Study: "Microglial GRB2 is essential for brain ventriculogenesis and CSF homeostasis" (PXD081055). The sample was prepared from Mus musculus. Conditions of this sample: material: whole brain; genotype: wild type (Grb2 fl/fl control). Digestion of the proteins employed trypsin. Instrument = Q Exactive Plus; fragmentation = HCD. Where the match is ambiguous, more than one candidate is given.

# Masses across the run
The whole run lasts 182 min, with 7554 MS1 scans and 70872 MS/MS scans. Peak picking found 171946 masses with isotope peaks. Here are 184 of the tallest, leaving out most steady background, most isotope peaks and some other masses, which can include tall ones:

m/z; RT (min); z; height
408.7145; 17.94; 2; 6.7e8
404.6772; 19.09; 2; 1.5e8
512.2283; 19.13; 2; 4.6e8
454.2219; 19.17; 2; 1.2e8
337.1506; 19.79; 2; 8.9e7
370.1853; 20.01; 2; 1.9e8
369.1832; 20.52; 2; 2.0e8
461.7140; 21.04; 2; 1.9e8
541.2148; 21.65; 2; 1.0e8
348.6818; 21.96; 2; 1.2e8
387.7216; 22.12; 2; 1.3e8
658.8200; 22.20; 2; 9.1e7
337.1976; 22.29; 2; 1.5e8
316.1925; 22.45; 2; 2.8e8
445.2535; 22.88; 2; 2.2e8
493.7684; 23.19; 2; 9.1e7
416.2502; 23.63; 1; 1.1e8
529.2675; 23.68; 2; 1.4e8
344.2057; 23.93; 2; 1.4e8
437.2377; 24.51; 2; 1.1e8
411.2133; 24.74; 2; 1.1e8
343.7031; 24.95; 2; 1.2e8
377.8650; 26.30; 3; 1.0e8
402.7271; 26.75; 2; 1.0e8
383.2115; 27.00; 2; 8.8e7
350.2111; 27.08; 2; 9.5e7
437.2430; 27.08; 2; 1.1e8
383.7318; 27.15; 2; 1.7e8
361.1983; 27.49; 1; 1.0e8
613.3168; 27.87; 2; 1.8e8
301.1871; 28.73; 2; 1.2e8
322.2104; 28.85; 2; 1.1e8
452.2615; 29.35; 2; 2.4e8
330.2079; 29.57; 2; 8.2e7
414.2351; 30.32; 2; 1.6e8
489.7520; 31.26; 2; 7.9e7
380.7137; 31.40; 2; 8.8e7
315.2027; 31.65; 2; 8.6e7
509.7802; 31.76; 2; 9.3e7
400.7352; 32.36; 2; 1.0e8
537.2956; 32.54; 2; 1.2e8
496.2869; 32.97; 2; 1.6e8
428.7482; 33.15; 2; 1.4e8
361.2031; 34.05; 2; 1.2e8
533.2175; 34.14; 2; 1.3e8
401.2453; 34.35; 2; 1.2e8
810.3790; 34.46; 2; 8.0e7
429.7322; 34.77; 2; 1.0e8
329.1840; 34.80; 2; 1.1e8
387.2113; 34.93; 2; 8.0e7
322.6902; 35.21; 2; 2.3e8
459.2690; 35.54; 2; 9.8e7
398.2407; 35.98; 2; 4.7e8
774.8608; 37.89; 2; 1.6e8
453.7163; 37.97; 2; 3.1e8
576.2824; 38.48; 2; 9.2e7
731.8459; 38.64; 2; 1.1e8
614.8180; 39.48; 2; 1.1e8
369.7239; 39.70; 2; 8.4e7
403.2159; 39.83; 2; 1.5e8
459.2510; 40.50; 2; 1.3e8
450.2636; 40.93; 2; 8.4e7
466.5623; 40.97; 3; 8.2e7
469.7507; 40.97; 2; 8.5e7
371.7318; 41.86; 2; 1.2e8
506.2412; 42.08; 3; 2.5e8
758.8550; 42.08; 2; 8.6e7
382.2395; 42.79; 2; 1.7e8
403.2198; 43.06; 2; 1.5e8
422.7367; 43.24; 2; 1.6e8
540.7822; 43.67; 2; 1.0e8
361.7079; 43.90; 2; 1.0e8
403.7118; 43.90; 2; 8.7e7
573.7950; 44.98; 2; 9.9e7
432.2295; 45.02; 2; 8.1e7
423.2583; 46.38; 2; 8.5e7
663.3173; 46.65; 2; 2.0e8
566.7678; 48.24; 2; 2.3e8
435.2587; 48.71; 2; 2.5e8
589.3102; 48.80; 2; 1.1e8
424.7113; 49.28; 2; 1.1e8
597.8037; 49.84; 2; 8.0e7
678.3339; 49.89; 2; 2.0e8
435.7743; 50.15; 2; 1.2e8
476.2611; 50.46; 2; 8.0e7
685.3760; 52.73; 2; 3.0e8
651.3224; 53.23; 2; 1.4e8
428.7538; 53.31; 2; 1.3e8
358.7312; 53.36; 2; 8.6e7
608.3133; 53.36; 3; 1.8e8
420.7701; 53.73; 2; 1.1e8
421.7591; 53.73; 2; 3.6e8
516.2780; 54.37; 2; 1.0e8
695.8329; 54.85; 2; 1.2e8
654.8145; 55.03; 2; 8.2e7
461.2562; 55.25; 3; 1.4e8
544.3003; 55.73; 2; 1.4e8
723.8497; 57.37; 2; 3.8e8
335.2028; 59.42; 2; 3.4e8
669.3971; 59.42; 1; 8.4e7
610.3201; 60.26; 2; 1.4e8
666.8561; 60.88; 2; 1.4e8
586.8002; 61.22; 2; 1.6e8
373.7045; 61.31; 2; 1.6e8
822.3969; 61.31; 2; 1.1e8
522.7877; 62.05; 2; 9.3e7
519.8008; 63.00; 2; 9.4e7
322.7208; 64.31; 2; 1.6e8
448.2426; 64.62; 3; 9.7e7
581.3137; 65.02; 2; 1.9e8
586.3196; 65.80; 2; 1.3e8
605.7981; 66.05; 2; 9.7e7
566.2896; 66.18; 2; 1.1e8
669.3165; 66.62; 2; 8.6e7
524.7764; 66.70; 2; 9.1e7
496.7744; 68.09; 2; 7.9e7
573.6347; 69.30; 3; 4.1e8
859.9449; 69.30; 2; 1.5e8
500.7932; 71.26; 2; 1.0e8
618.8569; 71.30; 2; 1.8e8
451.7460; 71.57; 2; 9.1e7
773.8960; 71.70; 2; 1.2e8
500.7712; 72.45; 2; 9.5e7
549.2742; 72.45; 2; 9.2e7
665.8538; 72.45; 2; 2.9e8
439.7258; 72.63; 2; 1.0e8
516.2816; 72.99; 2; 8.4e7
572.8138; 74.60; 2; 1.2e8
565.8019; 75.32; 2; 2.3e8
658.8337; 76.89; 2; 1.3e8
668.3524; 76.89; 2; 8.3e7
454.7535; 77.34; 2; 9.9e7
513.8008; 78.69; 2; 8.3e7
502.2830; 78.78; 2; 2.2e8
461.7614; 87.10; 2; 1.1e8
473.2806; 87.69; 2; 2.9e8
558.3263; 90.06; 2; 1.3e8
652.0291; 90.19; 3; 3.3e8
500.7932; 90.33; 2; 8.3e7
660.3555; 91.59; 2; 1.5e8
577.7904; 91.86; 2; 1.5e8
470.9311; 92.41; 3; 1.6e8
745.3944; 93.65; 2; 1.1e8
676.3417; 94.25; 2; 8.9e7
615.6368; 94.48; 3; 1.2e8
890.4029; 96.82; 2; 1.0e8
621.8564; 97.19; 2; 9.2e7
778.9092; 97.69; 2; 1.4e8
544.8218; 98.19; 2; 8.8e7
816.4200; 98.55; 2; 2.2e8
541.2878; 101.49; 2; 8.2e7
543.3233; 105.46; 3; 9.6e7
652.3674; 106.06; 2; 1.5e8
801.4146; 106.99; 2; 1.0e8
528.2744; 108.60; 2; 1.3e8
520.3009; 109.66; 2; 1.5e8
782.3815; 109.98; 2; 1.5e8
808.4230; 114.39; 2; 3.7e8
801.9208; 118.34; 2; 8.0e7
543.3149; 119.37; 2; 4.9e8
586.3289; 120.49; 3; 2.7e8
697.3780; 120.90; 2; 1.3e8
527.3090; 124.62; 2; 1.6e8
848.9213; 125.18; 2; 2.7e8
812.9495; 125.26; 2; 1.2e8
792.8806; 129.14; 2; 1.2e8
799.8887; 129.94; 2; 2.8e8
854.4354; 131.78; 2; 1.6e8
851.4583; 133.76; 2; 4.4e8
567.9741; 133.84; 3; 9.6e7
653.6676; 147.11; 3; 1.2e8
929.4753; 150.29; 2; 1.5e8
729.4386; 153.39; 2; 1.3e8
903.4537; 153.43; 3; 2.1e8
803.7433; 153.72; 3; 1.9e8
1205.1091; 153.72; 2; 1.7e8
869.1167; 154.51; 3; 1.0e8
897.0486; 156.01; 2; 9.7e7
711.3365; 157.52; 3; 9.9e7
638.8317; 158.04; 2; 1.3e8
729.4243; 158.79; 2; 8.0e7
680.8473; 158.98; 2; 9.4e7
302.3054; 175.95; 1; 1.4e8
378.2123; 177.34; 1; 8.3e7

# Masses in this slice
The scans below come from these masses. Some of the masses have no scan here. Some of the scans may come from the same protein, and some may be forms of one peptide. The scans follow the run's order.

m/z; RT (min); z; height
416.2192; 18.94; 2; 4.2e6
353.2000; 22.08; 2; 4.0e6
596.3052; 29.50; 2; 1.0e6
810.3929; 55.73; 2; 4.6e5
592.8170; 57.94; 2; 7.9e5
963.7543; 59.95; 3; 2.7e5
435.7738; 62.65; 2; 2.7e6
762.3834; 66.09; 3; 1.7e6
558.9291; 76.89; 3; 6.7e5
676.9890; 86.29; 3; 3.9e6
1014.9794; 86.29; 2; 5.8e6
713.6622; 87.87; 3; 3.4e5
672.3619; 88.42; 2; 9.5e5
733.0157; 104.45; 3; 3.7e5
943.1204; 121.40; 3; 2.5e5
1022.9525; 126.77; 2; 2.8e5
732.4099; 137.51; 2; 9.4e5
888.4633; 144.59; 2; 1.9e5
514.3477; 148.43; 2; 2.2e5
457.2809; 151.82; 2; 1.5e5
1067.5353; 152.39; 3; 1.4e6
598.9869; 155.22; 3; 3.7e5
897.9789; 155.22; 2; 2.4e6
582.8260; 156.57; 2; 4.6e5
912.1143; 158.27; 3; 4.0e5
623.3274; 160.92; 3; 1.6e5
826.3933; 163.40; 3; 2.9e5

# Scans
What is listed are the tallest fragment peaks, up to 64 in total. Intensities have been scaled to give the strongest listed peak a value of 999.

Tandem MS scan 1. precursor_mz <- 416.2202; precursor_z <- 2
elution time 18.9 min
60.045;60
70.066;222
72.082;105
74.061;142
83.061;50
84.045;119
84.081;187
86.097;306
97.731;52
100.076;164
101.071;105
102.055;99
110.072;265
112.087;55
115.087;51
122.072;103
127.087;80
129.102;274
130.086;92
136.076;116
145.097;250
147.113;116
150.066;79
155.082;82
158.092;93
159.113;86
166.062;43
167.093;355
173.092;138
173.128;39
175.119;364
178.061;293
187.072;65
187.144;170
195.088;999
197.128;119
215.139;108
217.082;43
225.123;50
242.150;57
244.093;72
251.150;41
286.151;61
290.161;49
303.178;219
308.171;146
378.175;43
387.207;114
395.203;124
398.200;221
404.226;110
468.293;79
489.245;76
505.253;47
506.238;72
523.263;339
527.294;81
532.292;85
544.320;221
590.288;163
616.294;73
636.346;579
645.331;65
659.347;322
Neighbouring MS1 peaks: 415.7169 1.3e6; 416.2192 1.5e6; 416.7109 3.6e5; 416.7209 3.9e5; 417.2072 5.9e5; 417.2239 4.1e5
Assignments: y_1 +R at 175.119 | y_3 +GY at 395.203 | y_4 +Q at 523.263 | y_5 +L at 636.346 | y_6++ +H at 387.207 | b_2 +GH at 195.088 | b_3 +L at 308.171 | y_1-NH3 at 158.092 | y_3-NH3 at 378.175 | y_4-H2O at 505.253 | y_4-NH3 at 506.238 | b_3-H2O at 290.161 | a_2 at 167.093 | internal LQ at 242.150 | internal HL at 251.150 | Q-NH3 immonium at 84.045 | L/I immonium at 86.097 | Q immonium at 101.071 | H immonium at 110.072 | R-NH3 immonium at 112.087 | Y immonium at 136.076
Leading candidate: GHLQGYR as its M+1 isotope
Reliability: 90%
Other contenders: ATDQLQR (confidence 10%)
Another sequence also explains some of the peaks.

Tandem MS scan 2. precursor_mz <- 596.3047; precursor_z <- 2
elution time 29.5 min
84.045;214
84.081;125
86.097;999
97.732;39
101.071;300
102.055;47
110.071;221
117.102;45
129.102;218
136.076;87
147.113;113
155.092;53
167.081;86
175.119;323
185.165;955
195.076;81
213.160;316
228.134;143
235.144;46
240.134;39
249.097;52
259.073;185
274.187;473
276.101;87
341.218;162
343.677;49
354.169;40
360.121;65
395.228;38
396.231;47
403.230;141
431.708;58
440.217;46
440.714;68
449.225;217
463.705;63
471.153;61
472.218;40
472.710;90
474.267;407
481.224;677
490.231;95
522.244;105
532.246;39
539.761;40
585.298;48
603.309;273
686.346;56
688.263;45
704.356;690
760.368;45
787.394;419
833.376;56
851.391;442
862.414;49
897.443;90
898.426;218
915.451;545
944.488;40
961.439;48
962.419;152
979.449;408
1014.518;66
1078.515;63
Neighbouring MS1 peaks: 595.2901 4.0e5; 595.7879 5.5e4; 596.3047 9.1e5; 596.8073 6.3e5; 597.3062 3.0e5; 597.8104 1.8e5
Assignments: y_1 +R at 175.119 | y_2 +V at 274.187 | y_3 +E at 403.230 | y_4 +A at 474.267 | y_5 +E at 603.309 | y_6 +T at 704.356 | y_7 +M[Oxidation] at 851.391 | y_8 +Q at 979.449 | y_8++ at 490.231 | y_9 +V at 1078.515 | y_9++ at 539.761 | b_2 +IV at 213.160 | b_3 +Q at 341.218 | y_5-H2O at 585.298 | y_6-H2O at 686.346 | y_6-H2O++ at 343.677 | y_7-CH4SO at 787.394 | y_7-H2O at 833.376 | y_8-CH4SO at 915.451 | y_8-H2O at 961.439 | y_8-NH3 at 962.419 | y_8-H2O++ at 481.224 | y_9-CH4SO at 1014.518 | a_2 at 185.165 | internal VQ at 228.134 | internal QM[Oxidation] at 276.101 | E-H2O immonium at 84.045 | L/I immonium at 86.097 | Q immonium at 101.071 | E immonium at 102.055
Leading candidate: IVQM[Oxidation]TEAEVR
Reliability: 99%

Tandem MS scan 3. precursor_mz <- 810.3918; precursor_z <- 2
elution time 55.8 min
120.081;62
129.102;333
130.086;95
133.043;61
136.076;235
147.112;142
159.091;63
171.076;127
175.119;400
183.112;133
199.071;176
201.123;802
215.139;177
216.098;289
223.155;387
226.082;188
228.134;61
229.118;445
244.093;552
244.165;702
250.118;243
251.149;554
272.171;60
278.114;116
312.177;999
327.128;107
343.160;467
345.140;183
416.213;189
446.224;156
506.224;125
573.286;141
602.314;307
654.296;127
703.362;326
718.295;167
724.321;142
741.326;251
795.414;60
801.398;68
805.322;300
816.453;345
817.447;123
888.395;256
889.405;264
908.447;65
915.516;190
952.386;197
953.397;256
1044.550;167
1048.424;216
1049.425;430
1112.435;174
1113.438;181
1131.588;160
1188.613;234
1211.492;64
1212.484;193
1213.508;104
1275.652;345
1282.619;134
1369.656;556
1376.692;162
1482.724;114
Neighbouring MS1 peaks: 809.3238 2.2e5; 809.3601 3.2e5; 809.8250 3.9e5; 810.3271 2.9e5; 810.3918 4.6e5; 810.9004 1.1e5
Assignments: y_1 +K at 147.112 | y_2 +P at 244.165 | y_4 +SD at 446.224 | y_6 +GV at 602.314 | y_7 +T at 703.362 | y_8 +L at 816.453 | y_9 +V at 915.516 | y_10 +E at 1044.550 | y_11 +S at 1131.588 | y_12 +G at 1188.613 | y_13 +S at 1275.652 | y_14 +T at 1376.692 | b_2 +NE at 244.093 | b_3 +T at 345.140 | y_1-H2O at 129.102 | y_1-NH3 at 130.086 | b_2-H2O at 226.082 | b_3-H2O at 327.128 | a_2 at 216.098
Leading candidate: NETSGSEVLTGVSDPK
Reliability: 99%

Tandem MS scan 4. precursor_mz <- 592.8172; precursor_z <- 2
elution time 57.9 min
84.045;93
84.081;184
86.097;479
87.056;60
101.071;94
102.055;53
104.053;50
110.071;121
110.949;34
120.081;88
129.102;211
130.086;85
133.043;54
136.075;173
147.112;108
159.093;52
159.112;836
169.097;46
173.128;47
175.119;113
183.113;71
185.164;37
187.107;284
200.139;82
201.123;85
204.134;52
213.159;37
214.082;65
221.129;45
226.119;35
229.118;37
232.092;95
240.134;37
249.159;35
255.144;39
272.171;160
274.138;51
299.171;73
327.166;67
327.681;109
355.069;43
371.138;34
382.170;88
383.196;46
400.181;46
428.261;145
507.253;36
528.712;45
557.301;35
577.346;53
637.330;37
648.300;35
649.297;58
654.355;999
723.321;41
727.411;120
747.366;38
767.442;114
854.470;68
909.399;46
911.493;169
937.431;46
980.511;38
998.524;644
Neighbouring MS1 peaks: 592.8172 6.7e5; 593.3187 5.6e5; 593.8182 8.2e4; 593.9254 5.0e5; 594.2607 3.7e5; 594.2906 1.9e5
Assignments: y_1 +R at 175.119 | y_2 +P at 272.171 | y_4 +GV at 428.261 | y_5 +E at 557.301 | y_6 +P at 654.355 | y_6++ at 327.681 | y_7 +L at 767.442 | y_8 +S at 854.470 | y_9 +G at 911.493 | y_10 +S at 998.524 | b_2 +SV at 187.107 | b_3 +S at 274.138 | y_2-NH3 at 255.144 | y_6-NH3 at 637.330 | y_10-H2O at 980.511 | b_2-H2O at 169.097 | b_5-H2O at 400.181 | a_2 at 159.112 | internal SL-CO at 173.128 | internal SL-H2O at 183.113 | internal SL at 201.123 | internal SGS-H2O at 214.082 | internal SGS at 232.092 | E-H2O immonium at 84.045 | L/I immonium at 86.097 | E immonium at 102.055
Leading candidate: SVSGSLPEGVPR
Reliability: 99%

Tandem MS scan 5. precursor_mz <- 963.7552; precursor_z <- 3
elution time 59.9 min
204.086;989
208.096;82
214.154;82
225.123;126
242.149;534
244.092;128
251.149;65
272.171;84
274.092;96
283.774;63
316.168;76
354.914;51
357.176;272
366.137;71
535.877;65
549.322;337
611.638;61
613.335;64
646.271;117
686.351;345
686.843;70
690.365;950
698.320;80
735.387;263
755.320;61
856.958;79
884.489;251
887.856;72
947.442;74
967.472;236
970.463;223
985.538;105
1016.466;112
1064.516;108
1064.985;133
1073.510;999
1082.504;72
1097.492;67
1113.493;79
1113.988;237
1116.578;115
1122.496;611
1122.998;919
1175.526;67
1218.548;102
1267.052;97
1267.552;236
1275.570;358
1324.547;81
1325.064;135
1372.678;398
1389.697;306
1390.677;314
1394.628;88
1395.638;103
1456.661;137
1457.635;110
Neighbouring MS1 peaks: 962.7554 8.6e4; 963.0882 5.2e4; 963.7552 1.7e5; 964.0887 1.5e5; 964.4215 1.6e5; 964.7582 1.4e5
Assignments: y_2 +PR at 272.171 | y_6 at 690.365 | y_8 +LS[Phospho] at 970.463 | y_18++ at 1016.466 | y_20++ +PD at 1122.496 | y_23++ +SSD at 1267.052 | y_24++ +D at 1324.547 | b_2 +LQ at 242.149 | b_3 +D at 357.176 | b_6 +SSD at 646.271 | y_18-H3PO4++ at 967.472 | y_19-H2O++ at 1064.985 | y_20-H3PO4++ at 1073.510 | y_20-H2O++ at 1113.493 | y_20-NH3++ at 1113.988 | y_24-H3PO4++ at 1275.570 | b_2-NH3 at 225.123 | a_2 at 214.154 | internal QD at 244.092 | y_20++ 13C at 1122.998 | y_23++ 13C at 1267.552
Leading candidate: LQDSSDPDTGSEEEVSSRLS[Phospho]PPHSPR
Reliability: 55%
Other contenders: LQDSSDPDTGSEEEVS[Phospho]SRLSPPHSPR (confidence 10%); LQDSSDPDT[Phospho]GSEEEVSSRLSPPHSPR (confidence 5%); LQDSSDPDTGSEEEVSS[Phospho]RLSPPHSPR (confidence 5%)
Positional isomers that this scan does not fully resolve.

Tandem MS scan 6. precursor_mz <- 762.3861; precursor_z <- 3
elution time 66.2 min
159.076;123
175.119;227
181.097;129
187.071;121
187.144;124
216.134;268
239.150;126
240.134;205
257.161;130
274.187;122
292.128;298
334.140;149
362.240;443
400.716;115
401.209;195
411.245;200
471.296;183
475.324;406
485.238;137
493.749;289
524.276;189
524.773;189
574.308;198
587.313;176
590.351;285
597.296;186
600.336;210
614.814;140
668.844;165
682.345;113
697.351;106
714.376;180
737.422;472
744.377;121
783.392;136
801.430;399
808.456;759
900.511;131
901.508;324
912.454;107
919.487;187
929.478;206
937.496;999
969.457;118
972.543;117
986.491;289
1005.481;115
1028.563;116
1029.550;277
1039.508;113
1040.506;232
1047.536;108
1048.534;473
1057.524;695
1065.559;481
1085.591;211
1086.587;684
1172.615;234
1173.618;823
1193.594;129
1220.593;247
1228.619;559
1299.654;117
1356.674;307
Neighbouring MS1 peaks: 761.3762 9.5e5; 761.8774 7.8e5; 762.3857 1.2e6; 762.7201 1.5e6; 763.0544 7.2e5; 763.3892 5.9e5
Assignments: y_3 +SKK at 362.240 | y_4 +I at 475.324 | y_5 +D at 590.351 | y_6 +F at 737.422 | y_7 +A at 808.456 | y_8 +E at 937.496 | y_9 +Q at 1065.559 | y_10 +Y at 1228.619 | y_10++ at 614.814 | y_11 +A at 1299.654 | y_12 +G at 1356.674 | b_2 +KQ at 257.161 | b_4 +TI at 471.296 | b_5 +E at 600.336 | b_6 +N at 714.376 | b_7++ +S at 401.209 | b_9 +QG at 986.491 | b_9++ at 493.749 | b_10 +A at 1057.524 | b_11 +Y at 1220.593 | y_8-H2O at 919.487 | y_9-NH3 at 1048.534 | y_9-H2O++ at 524.276 | y_9-NH3++ at 524.773 | b_2-H2O at 239.150 | b_2-NH3 at 240.134 | b_6-NH3 at 697.351 | b_9-NH3 at 969.457 | b_9-NH3++ at 485.238 | b_10-H2O at 1039.508 | b_10-NH3 at 1040.506 | internal SK at 216.134 | internal YQ at 292.128 | internal AFD at 334.140
Leading candidate: KQTIENSQGAYQEAFDISKK
Reliability: 99%
Likely also present: DAYSGGAVNLYHVR/2 at m/z 761.38, with y_1 at 175.119 | b_2 at 187.071 | y_2 at 274.187 | y_3 at 411.245 | y_4 at 574.308 | y_7 at 900.511 | y_9 at 1028.563 | y_10 at 1085.591 | y_11 at 1172.615

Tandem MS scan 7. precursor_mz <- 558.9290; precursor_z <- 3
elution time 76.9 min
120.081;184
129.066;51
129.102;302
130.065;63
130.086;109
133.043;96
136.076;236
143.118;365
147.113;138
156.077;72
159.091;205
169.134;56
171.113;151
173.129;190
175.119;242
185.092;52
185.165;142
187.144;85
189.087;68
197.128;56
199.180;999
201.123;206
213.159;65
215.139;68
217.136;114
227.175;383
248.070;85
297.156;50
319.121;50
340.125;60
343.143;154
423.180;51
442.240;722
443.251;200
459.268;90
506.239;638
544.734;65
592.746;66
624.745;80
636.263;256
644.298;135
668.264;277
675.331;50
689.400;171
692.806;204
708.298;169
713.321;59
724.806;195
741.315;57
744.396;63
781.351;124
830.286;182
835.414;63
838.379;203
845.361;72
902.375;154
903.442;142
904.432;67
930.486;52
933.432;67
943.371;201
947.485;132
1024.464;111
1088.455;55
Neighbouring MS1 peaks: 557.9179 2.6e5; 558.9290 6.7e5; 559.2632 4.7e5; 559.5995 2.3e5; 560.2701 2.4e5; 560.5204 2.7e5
Assignments: y_1 +R at 175.119 | y_4 +PSM[Oxidation] at 506.239 | y_6 +SD at 708.298 | y_7 +H at 845.361 | y_7++ at 423.180 | y_8 +G at 902.375 | y_9 +W at 1088.455 | y_9++ at 544.734 | y_10++ +C[Carbamidomethyl] at 624.745 | y_11++ +S at 668.264 | y_12++ +I at 724.806 | y_13++ +L at 781.351 | b_2 +LL at 227.175 | y_4-CH4SO at 442.240 | y_6-CH4SO at 644.298 | y_8-CH4SO at 838.379 | y_9-CH4SO at 1024.464 | y_10-CH4SO++ at 592.746 | y_11-CH4SO++ at 636.263 | y_12-CH4SO++ at 692.806 | a_2 at 199.180 | internal HSD at 340.125 | C(cam) immonium at 133.043 | W immonium at 159.091
Leading candidate: LLISC[Carbamidomethyl]WGHSDPSM[Oxidation]R
Reliability: 99%

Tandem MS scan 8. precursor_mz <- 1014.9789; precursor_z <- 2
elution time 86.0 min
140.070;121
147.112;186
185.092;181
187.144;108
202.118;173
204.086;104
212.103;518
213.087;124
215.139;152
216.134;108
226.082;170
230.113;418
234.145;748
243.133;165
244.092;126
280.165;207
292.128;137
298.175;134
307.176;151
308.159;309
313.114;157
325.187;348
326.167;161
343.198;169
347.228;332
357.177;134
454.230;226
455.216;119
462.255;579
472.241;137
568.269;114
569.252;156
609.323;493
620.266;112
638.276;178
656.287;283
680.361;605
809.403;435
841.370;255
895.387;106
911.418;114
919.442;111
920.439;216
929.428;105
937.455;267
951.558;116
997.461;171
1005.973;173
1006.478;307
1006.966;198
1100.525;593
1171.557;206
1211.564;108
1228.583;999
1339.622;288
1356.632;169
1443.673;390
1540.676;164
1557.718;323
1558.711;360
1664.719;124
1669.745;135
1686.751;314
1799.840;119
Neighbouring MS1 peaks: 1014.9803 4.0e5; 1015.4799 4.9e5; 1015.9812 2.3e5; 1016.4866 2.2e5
Assignments: y_1 +K at 147.112 | y_2 +S at 234.145 | y_3 +I at 347.228 | y_4 +D at 462.255 | y_5 +F at 609.323 | y_6 +A at 680.361 | y_7 +E at 809.403 | y_8 +Q at 937.455 | y_9 +Y at 1100.525 | y_10 +A at 1171.557 | y_11 +G at 1228.583 | y_12 +Q at 1356.632 | y_13 +S at 1443.673 | y_14 +N at 1557.718 | y_15 +E at 1686.751 | y_16 +I at 1799.840 | b_2 +QT at 230.113 | b_3 +I at 343.198 | b_4 +E at 472.241 | b_9 at 929.428 | y_2-H2O at 216.134 | y_8-H2O at 919.442 | y_8-NH3 at 920.439 | y_11-NH3 at 1211.564 | y_12-NH3 at 1339.622 | y_14-NH3 at 1540.676 | y_15-NH3 at 1669.745 | b_2-H2O at 212.103 | b_2-NH3 at 213.087 | b_3-H2O at 325.187 | b_3-NH3 at 326.167 | b_4-H2O at 454.230 | b_4-NH3 at 455.216 | b_5-H2O at 568.269 | b_5-NH3 at 569.252 | b_6-NH3 at 656.287 | b_8-NH3 at 841.370 | b_9-H2O at 911.418 | b_15-H2O at 1664.719 | a_2 at 202.118 | precursor-H2O++ at 1005.973 | internal TI-CO at 187.144 | internal TI at 215.139 | internal EN-H2O at 226.082 | internal IE at 243.133 | internal EN at 244.092 | internal YQ at 292.128 | internal IEN at 357.177 | precursor-H2O++ 13C at 1006.478 | y_14 13C at 1558.711
Leading candidate: QTIENSQGAYQEAFDISK
Reliability: 99%

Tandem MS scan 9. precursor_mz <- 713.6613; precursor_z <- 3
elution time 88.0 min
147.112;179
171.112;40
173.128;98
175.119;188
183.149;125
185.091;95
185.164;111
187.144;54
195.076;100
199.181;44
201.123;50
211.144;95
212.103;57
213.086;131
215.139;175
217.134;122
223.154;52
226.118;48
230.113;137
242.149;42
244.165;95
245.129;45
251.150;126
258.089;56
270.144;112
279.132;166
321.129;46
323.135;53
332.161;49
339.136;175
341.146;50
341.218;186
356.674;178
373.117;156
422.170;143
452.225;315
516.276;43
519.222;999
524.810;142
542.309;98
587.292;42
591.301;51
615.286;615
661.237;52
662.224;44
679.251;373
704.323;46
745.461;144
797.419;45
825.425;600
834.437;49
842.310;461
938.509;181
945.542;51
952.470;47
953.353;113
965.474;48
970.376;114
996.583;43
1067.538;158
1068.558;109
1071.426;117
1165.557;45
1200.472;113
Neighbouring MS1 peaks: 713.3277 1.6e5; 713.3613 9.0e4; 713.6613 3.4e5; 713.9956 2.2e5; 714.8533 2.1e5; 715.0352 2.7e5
Assignments: y_1 +K at 147.112 | y_3 +C[Carbamidomethyl]D at 422.170 | y_4 +P at 519.222 | y_5 +C[Carbamidomethyl] at 679.251 | y_6 +Y at 842.310 | y_7 +Q at 970.376 | y_8 +T at 1071.426 | y_9 +E at 1200.472 | b_3 +NSH at 339.136 | b_4 +L at 452.225 | b_5 +Y at 615.286 | b_6++ +P at 356.674 | b_7 +L at 825.425 | b_8 +I at 938.509 | b_9 +E at 1067.538 | y_5-H2O at 661.237 | y_5-NH3 at 662.224 | y_7-NH3 at 953.353 | b_3-H2O at 321.129 | a_5 at 587.292 | internal PL-CO at 183.149 | internal PL at 211.144 | internal TQ-H2O at 212.103 | internal HL-CO at 223.154 | internal TQ at 230.113 | internal HL at 251.150 | internal C[Carbamidomethyl]P at 258.089 | internal PC[Carbamidomethyl]D at 373.117
Leading candidate: NSHLYPLIETQYC[Carbamidomethyl]PC[Carbamidomethyl]DK as its M+1 isotope
Reliability: 99%

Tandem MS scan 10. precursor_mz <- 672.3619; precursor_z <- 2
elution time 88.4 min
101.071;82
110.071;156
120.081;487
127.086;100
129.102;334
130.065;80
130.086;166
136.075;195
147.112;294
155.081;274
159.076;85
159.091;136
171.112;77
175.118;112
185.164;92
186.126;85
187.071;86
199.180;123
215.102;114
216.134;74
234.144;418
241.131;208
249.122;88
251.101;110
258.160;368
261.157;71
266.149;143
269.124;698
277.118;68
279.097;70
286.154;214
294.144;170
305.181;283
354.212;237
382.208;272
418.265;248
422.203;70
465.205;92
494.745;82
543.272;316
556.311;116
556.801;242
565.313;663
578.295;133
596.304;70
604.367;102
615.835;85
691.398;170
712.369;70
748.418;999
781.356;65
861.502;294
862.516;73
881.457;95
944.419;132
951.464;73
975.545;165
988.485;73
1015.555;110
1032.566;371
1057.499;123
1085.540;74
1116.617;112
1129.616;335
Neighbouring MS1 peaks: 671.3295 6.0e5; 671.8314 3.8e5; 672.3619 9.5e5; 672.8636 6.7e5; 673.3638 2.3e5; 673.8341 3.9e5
Assignments: y_1 +K at 147.112 | y_2 +S at 234.144 | y_3 +A at 305.181 | y_4 +L at 418.265 | y_6 +SV at 604.367 | y_7 +S at 691.398 | y_8 +G at 748.418 | y_9 +L at 861.502 | y_10 +N at 975.545 | y_11 +G at 1032.566 | y_12 +P at 1129.616 | y_12++ at 565.313 | y_13++ +T at 615.835 | b_2 +[Acetyl]-AT at 215.102 | b_6 at 596.304 | y_1-H2O at 129.102 | y_1-NH3 at 130.086 | y_2-H2O at 216.134 | y_12-H2O++ at 556.311 | y_12-NH3++ at 556.801 | b_3-H2O at 294.144 | b_5-H2O at 465.205 | b_6-H2O at 578.295 | internal PG-CO at 127.086 | internal PG at 155.081 | internal AS at 159.076 | internal LG at 171.112 | internal PGN at 269.124 | internal PGNL at 382.208
Leading candidate: [Acetyl]-ATPGNLGSSVLASK
Reliability: 99%

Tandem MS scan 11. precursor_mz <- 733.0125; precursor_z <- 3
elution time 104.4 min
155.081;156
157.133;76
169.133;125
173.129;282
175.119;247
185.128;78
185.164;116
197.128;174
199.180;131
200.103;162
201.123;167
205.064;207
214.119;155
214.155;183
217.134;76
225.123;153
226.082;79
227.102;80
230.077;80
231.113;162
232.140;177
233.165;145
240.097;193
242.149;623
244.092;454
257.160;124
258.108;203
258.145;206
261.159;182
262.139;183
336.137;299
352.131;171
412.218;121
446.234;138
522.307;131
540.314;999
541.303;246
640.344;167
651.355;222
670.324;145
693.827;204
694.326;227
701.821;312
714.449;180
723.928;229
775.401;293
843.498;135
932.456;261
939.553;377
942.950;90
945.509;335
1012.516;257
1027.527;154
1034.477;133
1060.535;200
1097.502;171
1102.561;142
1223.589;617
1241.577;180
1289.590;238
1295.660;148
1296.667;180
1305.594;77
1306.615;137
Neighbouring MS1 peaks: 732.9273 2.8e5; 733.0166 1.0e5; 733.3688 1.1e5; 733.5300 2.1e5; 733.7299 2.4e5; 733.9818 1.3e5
Assignments: y_1 +R at 175.119 | y_6 at 640.344 | y_8 +YE at 932.456 | y_11 +PEM at 1289.590 | y_12++ +P at 693.827 | b_2 +GM[Oxidation] at 205.064 | b_3 +F at 352.131 | y_5-H2O++ at 262.139 | y_12++ 13C at 694.326
Leading candidate: GM[Oxidation]FLISSGPPEMYEVHAASR as its M+2 isotope
Reliability: 50%
Other contenders: GMFLISSGPPEM[Oxidation]YEVHAASR as its M+2 isotope (confidence 10%)
Positional isomers that this scan does not fully resolve.

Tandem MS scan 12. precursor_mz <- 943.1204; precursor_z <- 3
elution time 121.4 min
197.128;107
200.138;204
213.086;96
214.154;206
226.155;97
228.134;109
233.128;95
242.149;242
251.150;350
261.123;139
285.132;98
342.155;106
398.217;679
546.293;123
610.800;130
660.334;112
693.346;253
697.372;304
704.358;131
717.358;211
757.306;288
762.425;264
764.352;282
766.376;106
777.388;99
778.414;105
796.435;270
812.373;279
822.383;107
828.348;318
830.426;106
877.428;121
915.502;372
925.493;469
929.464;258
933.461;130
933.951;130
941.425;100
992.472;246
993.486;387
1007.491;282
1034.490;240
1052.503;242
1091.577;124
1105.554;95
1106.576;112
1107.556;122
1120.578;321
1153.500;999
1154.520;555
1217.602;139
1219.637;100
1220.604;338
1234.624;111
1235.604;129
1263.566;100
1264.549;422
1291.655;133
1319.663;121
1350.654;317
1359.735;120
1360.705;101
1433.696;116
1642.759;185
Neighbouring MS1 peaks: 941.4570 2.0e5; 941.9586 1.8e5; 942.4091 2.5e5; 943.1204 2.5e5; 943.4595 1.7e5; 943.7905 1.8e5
Assignments: y_2 +WH at 342.155 | y_6 at 757.306 | y_7 +A at 828.348 | y_8 +I at 941.425 | y_10 +PD at 1153.500 | b_8 at 777.388 | b_11 +SST at 1052.503 | b_13 +PA at 1220.604 | b_13++ at 610.800 | b_14 +V at 1319.663 | b_14++ at 660.334 | b_15 +N at 1433.696 | b_15++ at 717.358 | y_11-H2O at 1263.566 | y_11-NH3 at 1264.549 | b_10-H2O at 933.461 | b_11-H2O at 1034.490 | internal IAG at 242.149
Leading candidate: SPSPTVHASSTPAVNIQPDIAGGWDWH
Reliability: 90%

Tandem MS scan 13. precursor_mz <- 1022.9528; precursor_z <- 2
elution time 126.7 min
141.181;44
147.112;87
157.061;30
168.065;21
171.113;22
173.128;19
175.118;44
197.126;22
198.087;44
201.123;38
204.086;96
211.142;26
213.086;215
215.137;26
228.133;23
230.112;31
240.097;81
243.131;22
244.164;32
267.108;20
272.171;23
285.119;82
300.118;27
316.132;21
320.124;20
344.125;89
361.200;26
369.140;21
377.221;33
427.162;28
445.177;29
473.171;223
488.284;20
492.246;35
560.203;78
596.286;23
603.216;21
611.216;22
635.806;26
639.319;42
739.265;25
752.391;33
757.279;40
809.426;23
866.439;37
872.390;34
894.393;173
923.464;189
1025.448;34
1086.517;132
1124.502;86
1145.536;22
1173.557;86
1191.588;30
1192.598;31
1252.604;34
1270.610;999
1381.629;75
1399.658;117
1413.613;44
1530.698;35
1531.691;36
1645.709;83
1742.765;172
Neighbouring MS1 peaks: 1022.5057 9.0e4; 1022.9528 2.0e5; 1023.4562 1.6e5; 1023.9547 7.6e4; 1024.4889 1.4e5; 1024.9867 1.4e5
Assignments: y_1 +K at 147.112 | y_3 +MV at 377.221 | y_4 +D at 492.246 | y_5 +F at 639.319 | y_6 +L at 752.391 | y_7 +G at 809.426 | y_8 +G at 866.439 | y_9 +G at 923.464 | y_10 +Y at 1086.517 | y_11 +S at 1173.557 | y_12 +P at 1270.610 | y_12++ at 635.806 | y_13 +E at 1399.658 | y_14 +M at 1530.698 | y_15 +D at 1645.709 | y_16 +P at 1742.765 | y_12-H2O at 1252.604 | y_13-H2O at 1381.629 | b_3-H2O at 198.087 | b_4-H2O at 285.119 | b_8-H2O at 757.279 | internal GL at 171.113 | internal PD at 213.086 | internal GGL at 228.133 | internal SPD at 300.118 | internal PDM at 344.125 | internal PDME at 473.171 | y_14 13C at 1531.691
Leading candidate: GASSPDMEPSYGGGLFDMVK
Reliability: 99%

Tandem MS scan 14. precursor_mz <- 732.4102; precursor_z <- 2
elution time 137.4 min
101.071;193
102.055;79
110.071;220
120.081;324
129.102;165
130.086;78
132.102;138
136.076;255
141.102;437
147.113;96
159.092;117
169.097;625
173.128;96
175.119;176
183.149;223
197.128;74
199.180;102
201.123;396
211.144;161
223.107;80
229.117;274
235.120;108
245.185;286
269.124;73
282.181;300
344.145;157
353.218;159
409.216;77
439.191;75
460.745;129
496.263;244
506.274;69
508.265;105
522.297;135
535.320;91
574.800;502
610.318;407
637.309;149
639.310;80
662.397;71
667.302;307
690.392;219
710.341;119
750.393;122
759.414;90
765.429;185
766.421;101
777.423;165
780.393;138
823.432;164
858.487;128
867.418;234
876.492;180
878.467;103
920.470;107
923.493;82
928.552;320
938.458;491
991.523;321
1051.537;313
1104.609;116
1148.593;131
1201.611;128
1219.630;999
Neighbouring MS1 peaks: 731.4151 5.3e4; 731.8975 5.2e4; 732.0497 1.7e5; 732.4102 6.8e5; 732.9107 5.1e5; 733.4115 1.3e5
Assignments: y_1 +L at 132.102 | y_2 +L at 245.185 | b_2 +AP at 169.097 | b_3 +I at 282.181 | b_4 +A at 353.218 | b_7 +SIH at 690.392 | b_8 +S at 777.423 | b_9 +V at 876.492 | b_10 +D at 991.523 | b_10++ at 496.263 | b_11 +L at 1104.609 | b_12 +D at 1219.630 | b_12++ at 610.318 | b_6-H2O at 535.320 | b_8-H2O at 759.414 | b_9-H2O at 858.487 | b_12-H2O at 1201.611 | a_2 at 141.102 | a_7 at 662.397 | internal SI-CO at 173.128 | internal PI-CO at 183.149 | internal SI at 201.123 | internal PI at 211.144 | internal DL at 229.117 | internal DLD at 344.145 | internal ASIH at 409.216 | internal HSVD at 439.191 | H immonium at 110.071
Leading candidate: APIASIHSVDLDLL
Reliability: 99%

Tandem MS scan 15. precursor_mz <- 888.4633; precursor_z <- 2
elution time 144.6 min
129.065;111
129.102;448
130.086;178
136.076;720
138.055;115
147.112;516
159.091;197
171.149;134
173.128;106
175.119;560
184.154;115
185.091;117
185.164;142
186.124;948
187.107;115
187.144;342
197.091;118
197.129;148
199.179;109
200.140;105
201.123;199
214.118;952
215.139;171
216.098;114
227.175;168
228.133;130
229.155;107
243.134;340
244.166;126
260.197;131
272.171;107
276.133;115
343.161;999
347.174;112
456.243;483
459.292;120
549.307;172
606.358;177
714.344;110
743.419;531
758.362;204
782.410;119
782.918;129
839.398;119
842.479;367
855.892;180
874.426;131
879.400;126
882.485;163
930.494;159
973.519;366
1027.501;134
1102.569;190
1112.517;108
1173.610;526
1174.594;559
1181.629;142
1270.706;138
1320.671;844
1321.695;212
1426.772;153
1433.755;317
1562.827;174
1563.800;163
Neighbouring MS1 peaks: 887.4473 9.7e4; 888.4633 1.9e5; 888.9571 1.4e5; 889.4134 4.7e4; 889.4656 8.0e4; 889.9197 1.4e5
Assignments: y_1 +K at 147.112 | y_2 +L at 260.197 | y_4 +QA at 459.292 | y_5 +F at 606.358 | y_6 +H at 743.419 | y_7 +V at 842.479 | y_8 +M at 973.519 | y_9 +E at 1102.569 | y_10 +A at 1173.610 | y_11 +F at 1320.671 | y_12 +L at 1433.755 | b_2 +NV at 214.118 | b_3 +E at 343.161 | b_4 +L at 456.243 | y_1-H2O at 129.102 | y_1-NH3 at 130.086 | b_2-NH3 at 197.091 | b_12-H2O++ at 714.344 | a_2 at 186.124 | internal EL-CO at 215.139 | internal EL at 243.134 | internal FQ at 276.133
Leading candidate: NVELFAEMVHFQALK
Reliability: 99%

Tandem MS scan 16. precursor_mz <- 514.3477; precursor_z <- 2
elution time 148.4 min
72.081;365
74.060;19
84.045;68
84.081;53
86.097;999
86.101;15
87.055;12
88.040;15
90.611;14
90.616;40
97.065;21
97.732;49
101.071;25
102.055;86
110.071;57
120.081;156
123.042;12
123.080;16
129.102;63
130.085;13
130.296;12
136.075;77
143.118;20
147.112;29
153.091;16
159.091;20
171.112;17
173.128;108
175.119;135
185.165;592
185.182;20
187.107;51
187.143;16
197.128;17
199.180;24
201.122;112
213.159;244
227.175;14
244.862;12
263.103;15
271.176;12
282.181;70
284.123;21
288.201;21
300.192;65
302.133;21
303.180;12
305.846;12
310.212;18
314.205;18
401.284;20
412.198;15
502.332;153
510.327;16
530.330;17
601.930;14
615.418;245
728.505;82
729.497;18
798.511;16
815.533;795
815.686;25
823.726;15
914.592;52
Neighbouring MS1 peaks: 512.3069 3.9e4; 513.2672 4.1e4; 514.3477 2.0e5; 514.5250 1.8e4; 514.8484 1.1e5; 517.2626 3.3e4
Assignments: y_1 +R at 175.119 | y_2 +L at 288.201 | y_3 +L at 401.284 | y_4 +T at 502.332 | y_5 +I at 615.418 | y_6 +L at 728.505 | y_7 +S at 815.533 | y_8 +V at 914.592 | b_2 +LV at 213.159 | b_3 +S at 300.192 | y_2-NH3 at 271.176 | y_7-NH3 at 798.511 | b_3-H2O at 282.181 | a_2 at 185.165 | internal SL-CO at 173.128 | internal VS at 187.107 | internal LI-CO at 199.180 | internal SL at 201.122 | internal LI at 227.175 | internal SLI at 314.205 | V immonium at 72.081 | T immonium at 74.060 | L/I immonium at 86.097
Leading candidate: LVSLITLLR
Reliability: 99%

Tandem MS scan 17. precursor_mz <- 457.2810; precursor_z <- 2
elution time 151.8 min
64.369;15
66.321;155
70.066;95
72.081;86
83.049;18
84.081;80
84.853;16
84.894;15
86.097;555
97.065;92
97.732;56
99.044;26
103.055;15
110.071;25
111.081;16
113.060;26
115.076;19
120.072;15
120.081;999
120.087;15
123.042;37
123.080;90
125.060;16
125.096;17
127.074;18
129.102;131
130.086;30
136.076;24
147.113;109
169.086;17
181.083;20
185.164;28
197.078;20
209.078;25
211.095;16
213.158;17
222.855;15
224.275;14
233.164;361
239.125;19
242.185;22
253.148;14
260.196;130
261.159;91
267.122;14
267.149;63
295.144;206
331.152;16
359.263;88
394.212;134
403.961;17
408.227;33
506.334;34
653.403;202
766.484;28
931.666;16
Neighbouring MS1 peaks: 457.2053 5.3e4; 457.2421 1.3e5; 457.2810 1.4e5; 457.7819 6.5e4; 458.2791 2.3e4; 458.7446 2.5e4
Assignments: y_1 +K at 147.113 | y_2 +L at 260.196 | y_3 +V at 359.263 | y_4 +F at 506.334 | y_5 +F at 653.403 | y_6 +L at 766.484 | b_2 +FL at 261.159 | b_3 +F at 408.227 | y_1-H2O at 129.102 | y_1-NH3 at 130.086 | y_2-H2O at 242.185 | a_2 at 233.164 | internal VL-CO at 185.164 | internal VL at 213.158 | internal FF-CO at 267.149 | internal FF at 295.144 | internal FFV at 394.212 | V immonium at 72.081 | K-NH3 immonium at 84.081 | L/I immonium at 86.097 | F immonium at 120.081
Leading candidate: FLFFVLK
Reliability: 99%

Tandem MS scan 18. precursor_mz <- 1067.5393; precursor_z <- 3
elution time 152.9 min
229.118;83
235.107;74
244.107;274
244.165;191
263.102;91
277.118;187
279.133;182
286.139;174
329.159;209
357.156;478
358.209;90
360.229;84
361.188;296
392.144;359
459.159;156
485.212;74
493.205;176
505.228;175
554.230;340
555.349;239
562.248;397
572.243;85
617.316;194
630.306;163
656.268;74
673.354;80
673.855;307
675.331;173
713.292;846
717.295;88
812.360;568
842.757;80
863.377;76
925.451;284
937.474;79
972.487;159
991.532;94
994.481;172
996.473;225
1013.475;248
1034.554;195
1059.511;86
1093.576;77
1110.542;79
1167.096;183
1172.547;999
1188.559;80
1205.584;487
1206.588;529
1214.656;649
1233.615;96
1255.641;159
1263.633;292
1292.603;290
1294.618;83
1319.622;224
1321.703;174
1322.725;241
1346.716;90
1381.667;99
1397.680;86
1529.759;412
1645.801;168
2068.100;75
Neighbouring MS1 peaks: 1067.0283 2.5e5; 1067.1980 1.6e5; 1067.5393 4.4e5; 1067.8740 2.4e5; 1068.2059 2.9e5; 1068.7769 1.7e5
Assignments: y_8 at 937.474 | y_9 +G at 994.481 | y_11 +PN at 1205.584 | y_12 +S at 1292.603 | b_11 at 1233.615 | b_11++ at 617.316 | b_12 +L at 1346.716 | b_12++ at 673.855 | y_11-NH3 at 1188.559 | b_20-H2O++ at 1093.576 | y_11 13C at 1206.588
Leading candidate: LVQHPELSNSQLLADFLSPNGGETQFLDK as its M+3 isotope
Reliability: 60%

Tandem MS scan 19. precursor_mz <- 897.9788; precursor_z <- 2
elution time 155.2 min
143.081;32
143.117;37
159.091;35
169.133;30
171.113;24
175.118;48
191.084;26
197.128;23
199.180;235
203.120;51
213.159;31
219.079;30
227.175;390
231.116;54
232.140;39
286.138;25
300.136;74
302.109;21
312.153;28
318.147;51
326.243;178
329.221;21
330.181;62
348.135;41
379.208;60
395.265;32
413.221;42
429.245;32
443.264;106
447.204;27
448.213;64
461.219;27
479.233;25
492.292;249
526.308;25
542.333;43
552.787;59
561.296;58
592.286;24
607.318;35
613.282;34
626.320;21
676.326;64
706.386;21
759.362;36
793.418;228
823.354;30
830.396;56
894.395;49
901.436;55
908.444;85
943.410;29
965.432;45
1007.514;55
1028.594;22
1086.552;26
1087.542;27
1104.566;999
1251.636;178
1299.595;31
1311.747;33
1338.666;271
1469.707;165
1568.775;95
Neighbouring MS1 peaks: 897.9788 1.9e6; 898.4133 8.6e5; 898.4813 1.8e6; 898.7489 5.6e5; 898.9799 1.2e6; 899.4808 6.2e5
Assignments: y_1 +R at 175.118 | y_3 +GF at 379.208 | y_4 +I at 492.292 | y_5 +D at 607.318 | y_6 +V at 706.386 | y_7 +S at 793.418 | y_8 +D at 908.444 | y_9 +V at 1007.514 | y_10 +P at 1104.566 | y_10++ at 552.787 | y_11 +F at 1251.636 | y_11++ at 626.320 | y_12 +S at 1338.666 | y_13 +M at 1469.707 | y_14 +V at 1568.775 | b_2 +II at 227.175 | b_3 +V at 326.243 | y_10-H2O at 1086.552 | y_10-NH3 at 1087.542 | b_5-H2O at 526.308 | a_2 at 199.180 | internal IG-CO at 143.117 | internal PV-CO at 169.133 | internal IG at 171.113 | internal MS-CO at 191.084 | internal PV at 197.128 | internal VM-CO at 203.120 | internal IV at 213.159 | internal MS at 219.079 | internal VM at 231.116 | internal DIG at 286.138 | internal VMS-H2O at 300.136 | internal PVD at 312.153 | internal VMS at 318.147 | internal PVDSVD at 613.282
Leading candidate: IIVMSFPVDSVDIGFR
Reliability: 99%

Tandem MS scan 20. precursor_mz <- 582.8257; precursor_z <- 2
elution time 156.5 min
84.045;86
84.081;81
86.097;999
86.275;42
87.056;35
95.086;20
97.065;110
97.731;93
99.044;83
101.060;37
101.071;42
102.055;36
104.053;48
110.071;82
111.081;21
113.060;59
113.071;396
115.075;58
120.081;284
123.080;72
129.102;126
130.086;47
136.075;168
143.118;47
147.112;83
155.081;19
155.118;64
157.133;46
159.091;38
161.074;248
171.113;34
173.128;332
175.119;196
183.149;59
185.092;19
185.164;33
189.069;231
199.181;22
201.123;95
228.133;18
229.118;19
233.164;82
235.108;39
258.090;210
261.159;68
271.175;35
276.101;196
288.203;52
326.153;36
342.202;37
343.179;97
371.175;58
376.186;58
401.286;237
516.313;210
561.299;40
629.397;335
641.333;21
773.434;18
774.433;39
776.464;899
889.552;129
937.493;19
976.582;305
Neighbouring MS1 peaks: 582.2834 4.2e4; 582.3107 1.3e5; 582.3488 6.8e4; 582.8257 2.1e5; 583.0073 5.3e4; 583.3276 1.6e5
Assignments: y_1 +R at 175.119 | y_2 +L at 288.203 | y_3 +I at 401.286 | y_4 +D at 516.313 | y_5 +L at 629.397 | y_6 +F at 776.464 | y_7 +I at 889.552 | y_8 +S at 976.582 | b_2 +GM at 189.069 | b_3 +S at 276.101 | y_2-NH3 at 271.175 | b_3-H2O at 258.090 | b_4-H2O at 371.175 | a_2 at 161.074 | internal SI-CO at 173.128 | internal SI at 201.123 | internal LD at 229.118 | internal IF-CO at 233.164 | internal IF at 261.159 | internal LDI at 342.202 | internal FLD at 376.186 | L/I immonium at 86.097 | M immonium at 104.053 | F immonium at 120.081
Leading candidate: GMSIFLDILR
Reliability: 99%

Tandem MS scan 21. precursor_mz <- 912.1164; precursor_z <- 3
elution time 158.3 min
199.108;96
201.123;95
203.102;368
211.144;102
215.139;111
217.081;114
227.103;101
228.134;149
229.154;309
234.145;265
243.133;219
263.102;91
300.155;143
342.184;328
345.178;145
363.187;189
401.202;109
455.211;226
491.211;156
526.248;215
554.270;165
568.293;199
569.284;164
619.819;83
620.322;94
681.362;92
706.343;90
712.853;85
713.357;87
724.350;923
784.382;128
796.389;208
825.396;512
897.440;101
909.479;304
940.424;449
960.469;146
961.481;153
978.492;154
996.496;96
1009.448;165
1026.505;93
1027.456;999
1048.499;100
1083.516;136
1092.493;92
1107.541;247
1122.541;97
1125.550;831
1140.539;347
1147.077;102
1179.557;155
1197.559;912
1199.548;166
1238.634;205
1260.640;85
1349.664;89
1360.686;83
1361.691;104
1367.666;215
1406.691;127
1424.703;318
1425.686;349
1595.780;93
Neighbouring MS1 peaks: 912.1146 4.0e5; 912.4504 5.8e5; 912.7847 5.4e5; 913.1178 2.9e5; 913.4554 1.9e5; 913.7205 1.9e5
Assignments: y_2 +SK at 234.145 | y_3 +E at 363.187 | y_4 +Y at 526.248 | y_6 +PT at 724.350 | y_7 +T at 825.396 | y_8 +D at 940.424 | y_9 +S at 1027.456 | y_10 +L at 1140.539 | y_11 +G at 1197.559 | b_3 +MPI at 342.184 | b_6 +PEL at 681.362 | b_7 +D at 796.389 | b_8 +L at 909.479 | b_9 +S at 996.496 | b_10 +E at 1125.550 | b_11 +L at 1238.634 | b_12 +E at 1367.666 | b_13 +G at 1424.703 | y_3-H2O at 345.178 | y_6-H2O at 706.343 | y_9-H2O at 1009.448 | y_11-H2O at 1179.557 | b_9-H2O at 978.492 | b_10-H2O at 1107.541 | b_12-H2O at 1349.664 | b_13-H2O at 1406.691 | internal TP at 199.108 | internal LS at 201.123 | internal PI at 211.144 | internal EL-CO at 215.139 | internal SE at 217.081 | internal PE at 227.103 | internal GLG at 228.134 | internal EL at 243.133 | internal LEG at 300.155 | internal PELD at 455.211 | internal PTYE at 491.211 | internal PELDL at 568.293
Leading candidate: MPIPELDLSELEGLGLSDTPTYESK
Reliability: 98%

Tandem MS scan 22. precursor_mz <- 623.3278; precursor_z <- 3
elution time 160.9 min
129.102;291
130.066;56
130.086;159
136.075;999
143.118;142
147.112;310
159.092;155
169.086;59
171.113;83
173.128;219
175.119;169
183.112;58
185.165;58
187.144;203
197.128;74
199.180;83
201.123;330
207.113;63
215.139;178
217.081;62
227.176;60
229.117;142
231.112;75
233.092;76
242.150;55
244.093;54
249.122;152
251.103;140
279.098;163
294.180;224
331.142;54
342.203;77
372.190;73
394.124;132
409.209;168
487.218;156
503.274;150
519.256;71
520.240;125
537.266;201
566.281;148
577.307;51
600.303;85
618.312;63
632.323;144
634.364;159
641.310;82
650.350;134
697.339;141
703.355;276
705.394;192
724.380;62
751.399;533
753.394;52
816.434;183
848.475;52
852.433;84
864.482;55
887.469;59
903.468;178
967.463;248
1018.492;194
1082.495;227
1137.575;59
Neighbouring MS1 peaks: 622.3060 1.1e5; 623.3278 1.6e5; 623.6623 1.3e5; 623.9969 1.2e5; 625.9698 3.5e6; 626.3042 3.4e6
Assignments: y_1 +K at 147.112 | y_2 +F at 294.180 | y_3 +D at 409.209 | y_4 +Q at 537.266 | y_5 +L at 650.350 | y_6 +T at 751.399 | y_7 +I at 864.482 | y_10 +GDT at 1137.575 | b_5 at 618.312 | y_1-H2O at 129.102 | y_1-NH3 at 130.086 | y_4-H2O at 519.256 | y_4-NH3 at 520.240 | b_3-H2O at 372.190 | b_4-H2O at 487.218 | b_5-H2O at 600.303 | a_2 at 249.122 | internal LDL at 342.203
Leading candidate: EFLDLLGDTITLQDFK
Reliability: 99%

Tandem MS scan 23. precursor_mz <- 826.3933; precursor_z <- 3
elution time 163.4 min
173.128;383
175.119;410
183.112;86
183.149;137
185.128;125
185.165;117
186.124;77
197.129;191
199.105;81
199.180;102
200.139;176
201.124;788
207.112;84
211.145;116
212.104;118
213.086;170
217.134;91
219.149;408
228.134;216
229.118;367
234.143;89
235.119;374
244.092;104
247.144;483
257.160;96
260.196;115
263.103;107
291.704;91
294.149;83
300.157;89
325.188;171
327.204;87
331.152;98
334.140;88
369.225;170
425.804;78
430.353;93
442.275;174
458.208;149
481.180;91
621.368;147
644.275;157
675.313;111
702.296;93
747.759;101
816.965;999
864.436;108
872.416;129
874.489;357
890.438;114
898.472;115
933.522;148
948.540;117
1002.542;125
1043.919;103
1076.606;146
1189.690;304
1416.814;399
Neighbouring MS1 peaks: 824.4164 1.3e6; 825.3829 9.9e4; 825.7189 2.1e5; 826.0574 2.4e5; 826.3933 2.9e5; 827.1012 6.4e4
Assignments: no ion series assigned
Leading candidate: unassigned

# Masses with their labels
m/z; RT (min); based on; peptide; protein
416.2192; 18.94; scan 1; GHLQGYR as its M+1 isotope; -
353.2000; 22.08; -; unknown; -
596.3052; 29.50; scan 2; IVQM[Oxidation]TEAEVR; Ppp1cb
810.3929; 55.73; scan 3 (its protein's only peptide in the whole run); NETSGSEVLTGVSDPK; Gabrb1 (rests on one peptide)
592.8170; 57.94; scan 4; SVSGSLPEGVPR; Pcdh17
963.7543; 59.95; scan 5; LQDSSDPDTGSEEEVSSRLS[Phospho]PPHSPR (uncertain); Arhgef2, if the peptide is right
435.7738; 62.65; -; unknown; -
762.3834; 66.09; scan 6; KQTIENSQGAYQEAFDISKK; Ywhaq
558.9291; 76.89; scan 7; LLISC[Carbamidomethyl]WGHSDPSM[Oxidation]R; Pld3
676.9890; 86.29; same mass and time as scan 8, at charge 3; QTIENSQGAYQEAFDISK; Ywhaq
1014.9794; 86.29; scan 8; QTIENSQGAYQEAFDISK; Ywhaq
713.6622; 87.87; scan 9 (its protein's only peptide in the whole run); NSHLYPLIETQYC[Carbamidomethyl]PC[Carbamidomethyl]DK as its M+1 isotope; Thsd7a (rests on one peptide)
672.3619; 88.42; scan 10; [Acetyl]-ATPGNLGSSVLASK; Pip4k2a
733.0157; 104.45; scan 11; GM[Oxidation]FLISSGPPEMYEVHAASR as its M+2 isotope (only a guess); Arhgef2, if the peptide is right
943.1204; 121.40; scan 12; SPSPTVHASSTPAVNIQPDIAGGWDWH; Dnajc6
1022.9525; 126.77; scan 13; GASSPDMEPSYGGGLFDMVK; Dnajc6
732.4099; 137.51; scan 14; APIASIHSVDLDLL; Mllt11
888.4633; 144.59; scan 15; NVELFAEMVHFQALK; Arhgef2
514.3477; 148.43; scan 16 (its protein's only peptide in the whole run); LVSLITLLR; Snx14 (rests on one peptide)
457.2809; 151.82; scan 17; FLFFVLK; Hid1
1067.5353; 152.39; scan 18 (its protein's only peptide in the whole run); LVQHPELSNSQLLADFLSPNGGETQFLDK as its M+3 isotope (uncertain); Snx14, if the peptide is right (rests on one peptide)
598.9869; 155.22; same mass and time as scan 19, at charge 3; IIVMSFPVDSVDIGFR; Dnajc6
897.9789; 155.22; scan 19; IIVMSFPVDSVDIGFR; Dnajc6
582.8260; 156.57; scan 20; GMSIFLDILR; Necab1
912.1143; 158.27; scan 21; MPIPELDLSELEGLGLSDTPTYESK; Mllt11
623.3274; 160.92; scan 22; EFLDLLGDTITLQDFK; Rap1gap2
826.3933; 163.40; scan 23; unknown; -

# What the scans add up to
- Scans 6 and 8: 2 peptides of 14-3-3 protein theta (Ywhaq, P68254). These scans cover residues 139-158 of its 245 residues.
- Scans 12, 13 and 19: 3 peptides of Auxilin (Dnajc6, Q80TZ3). These scans cover residues 33-52, 98-113 and 641-667 of its 938 residues.
- Scans 14 and 21: 2 peptides of Protein AF1q (Mllt11, P97783). These scans cover residues 17-41 and 77-90 of its 90 residues.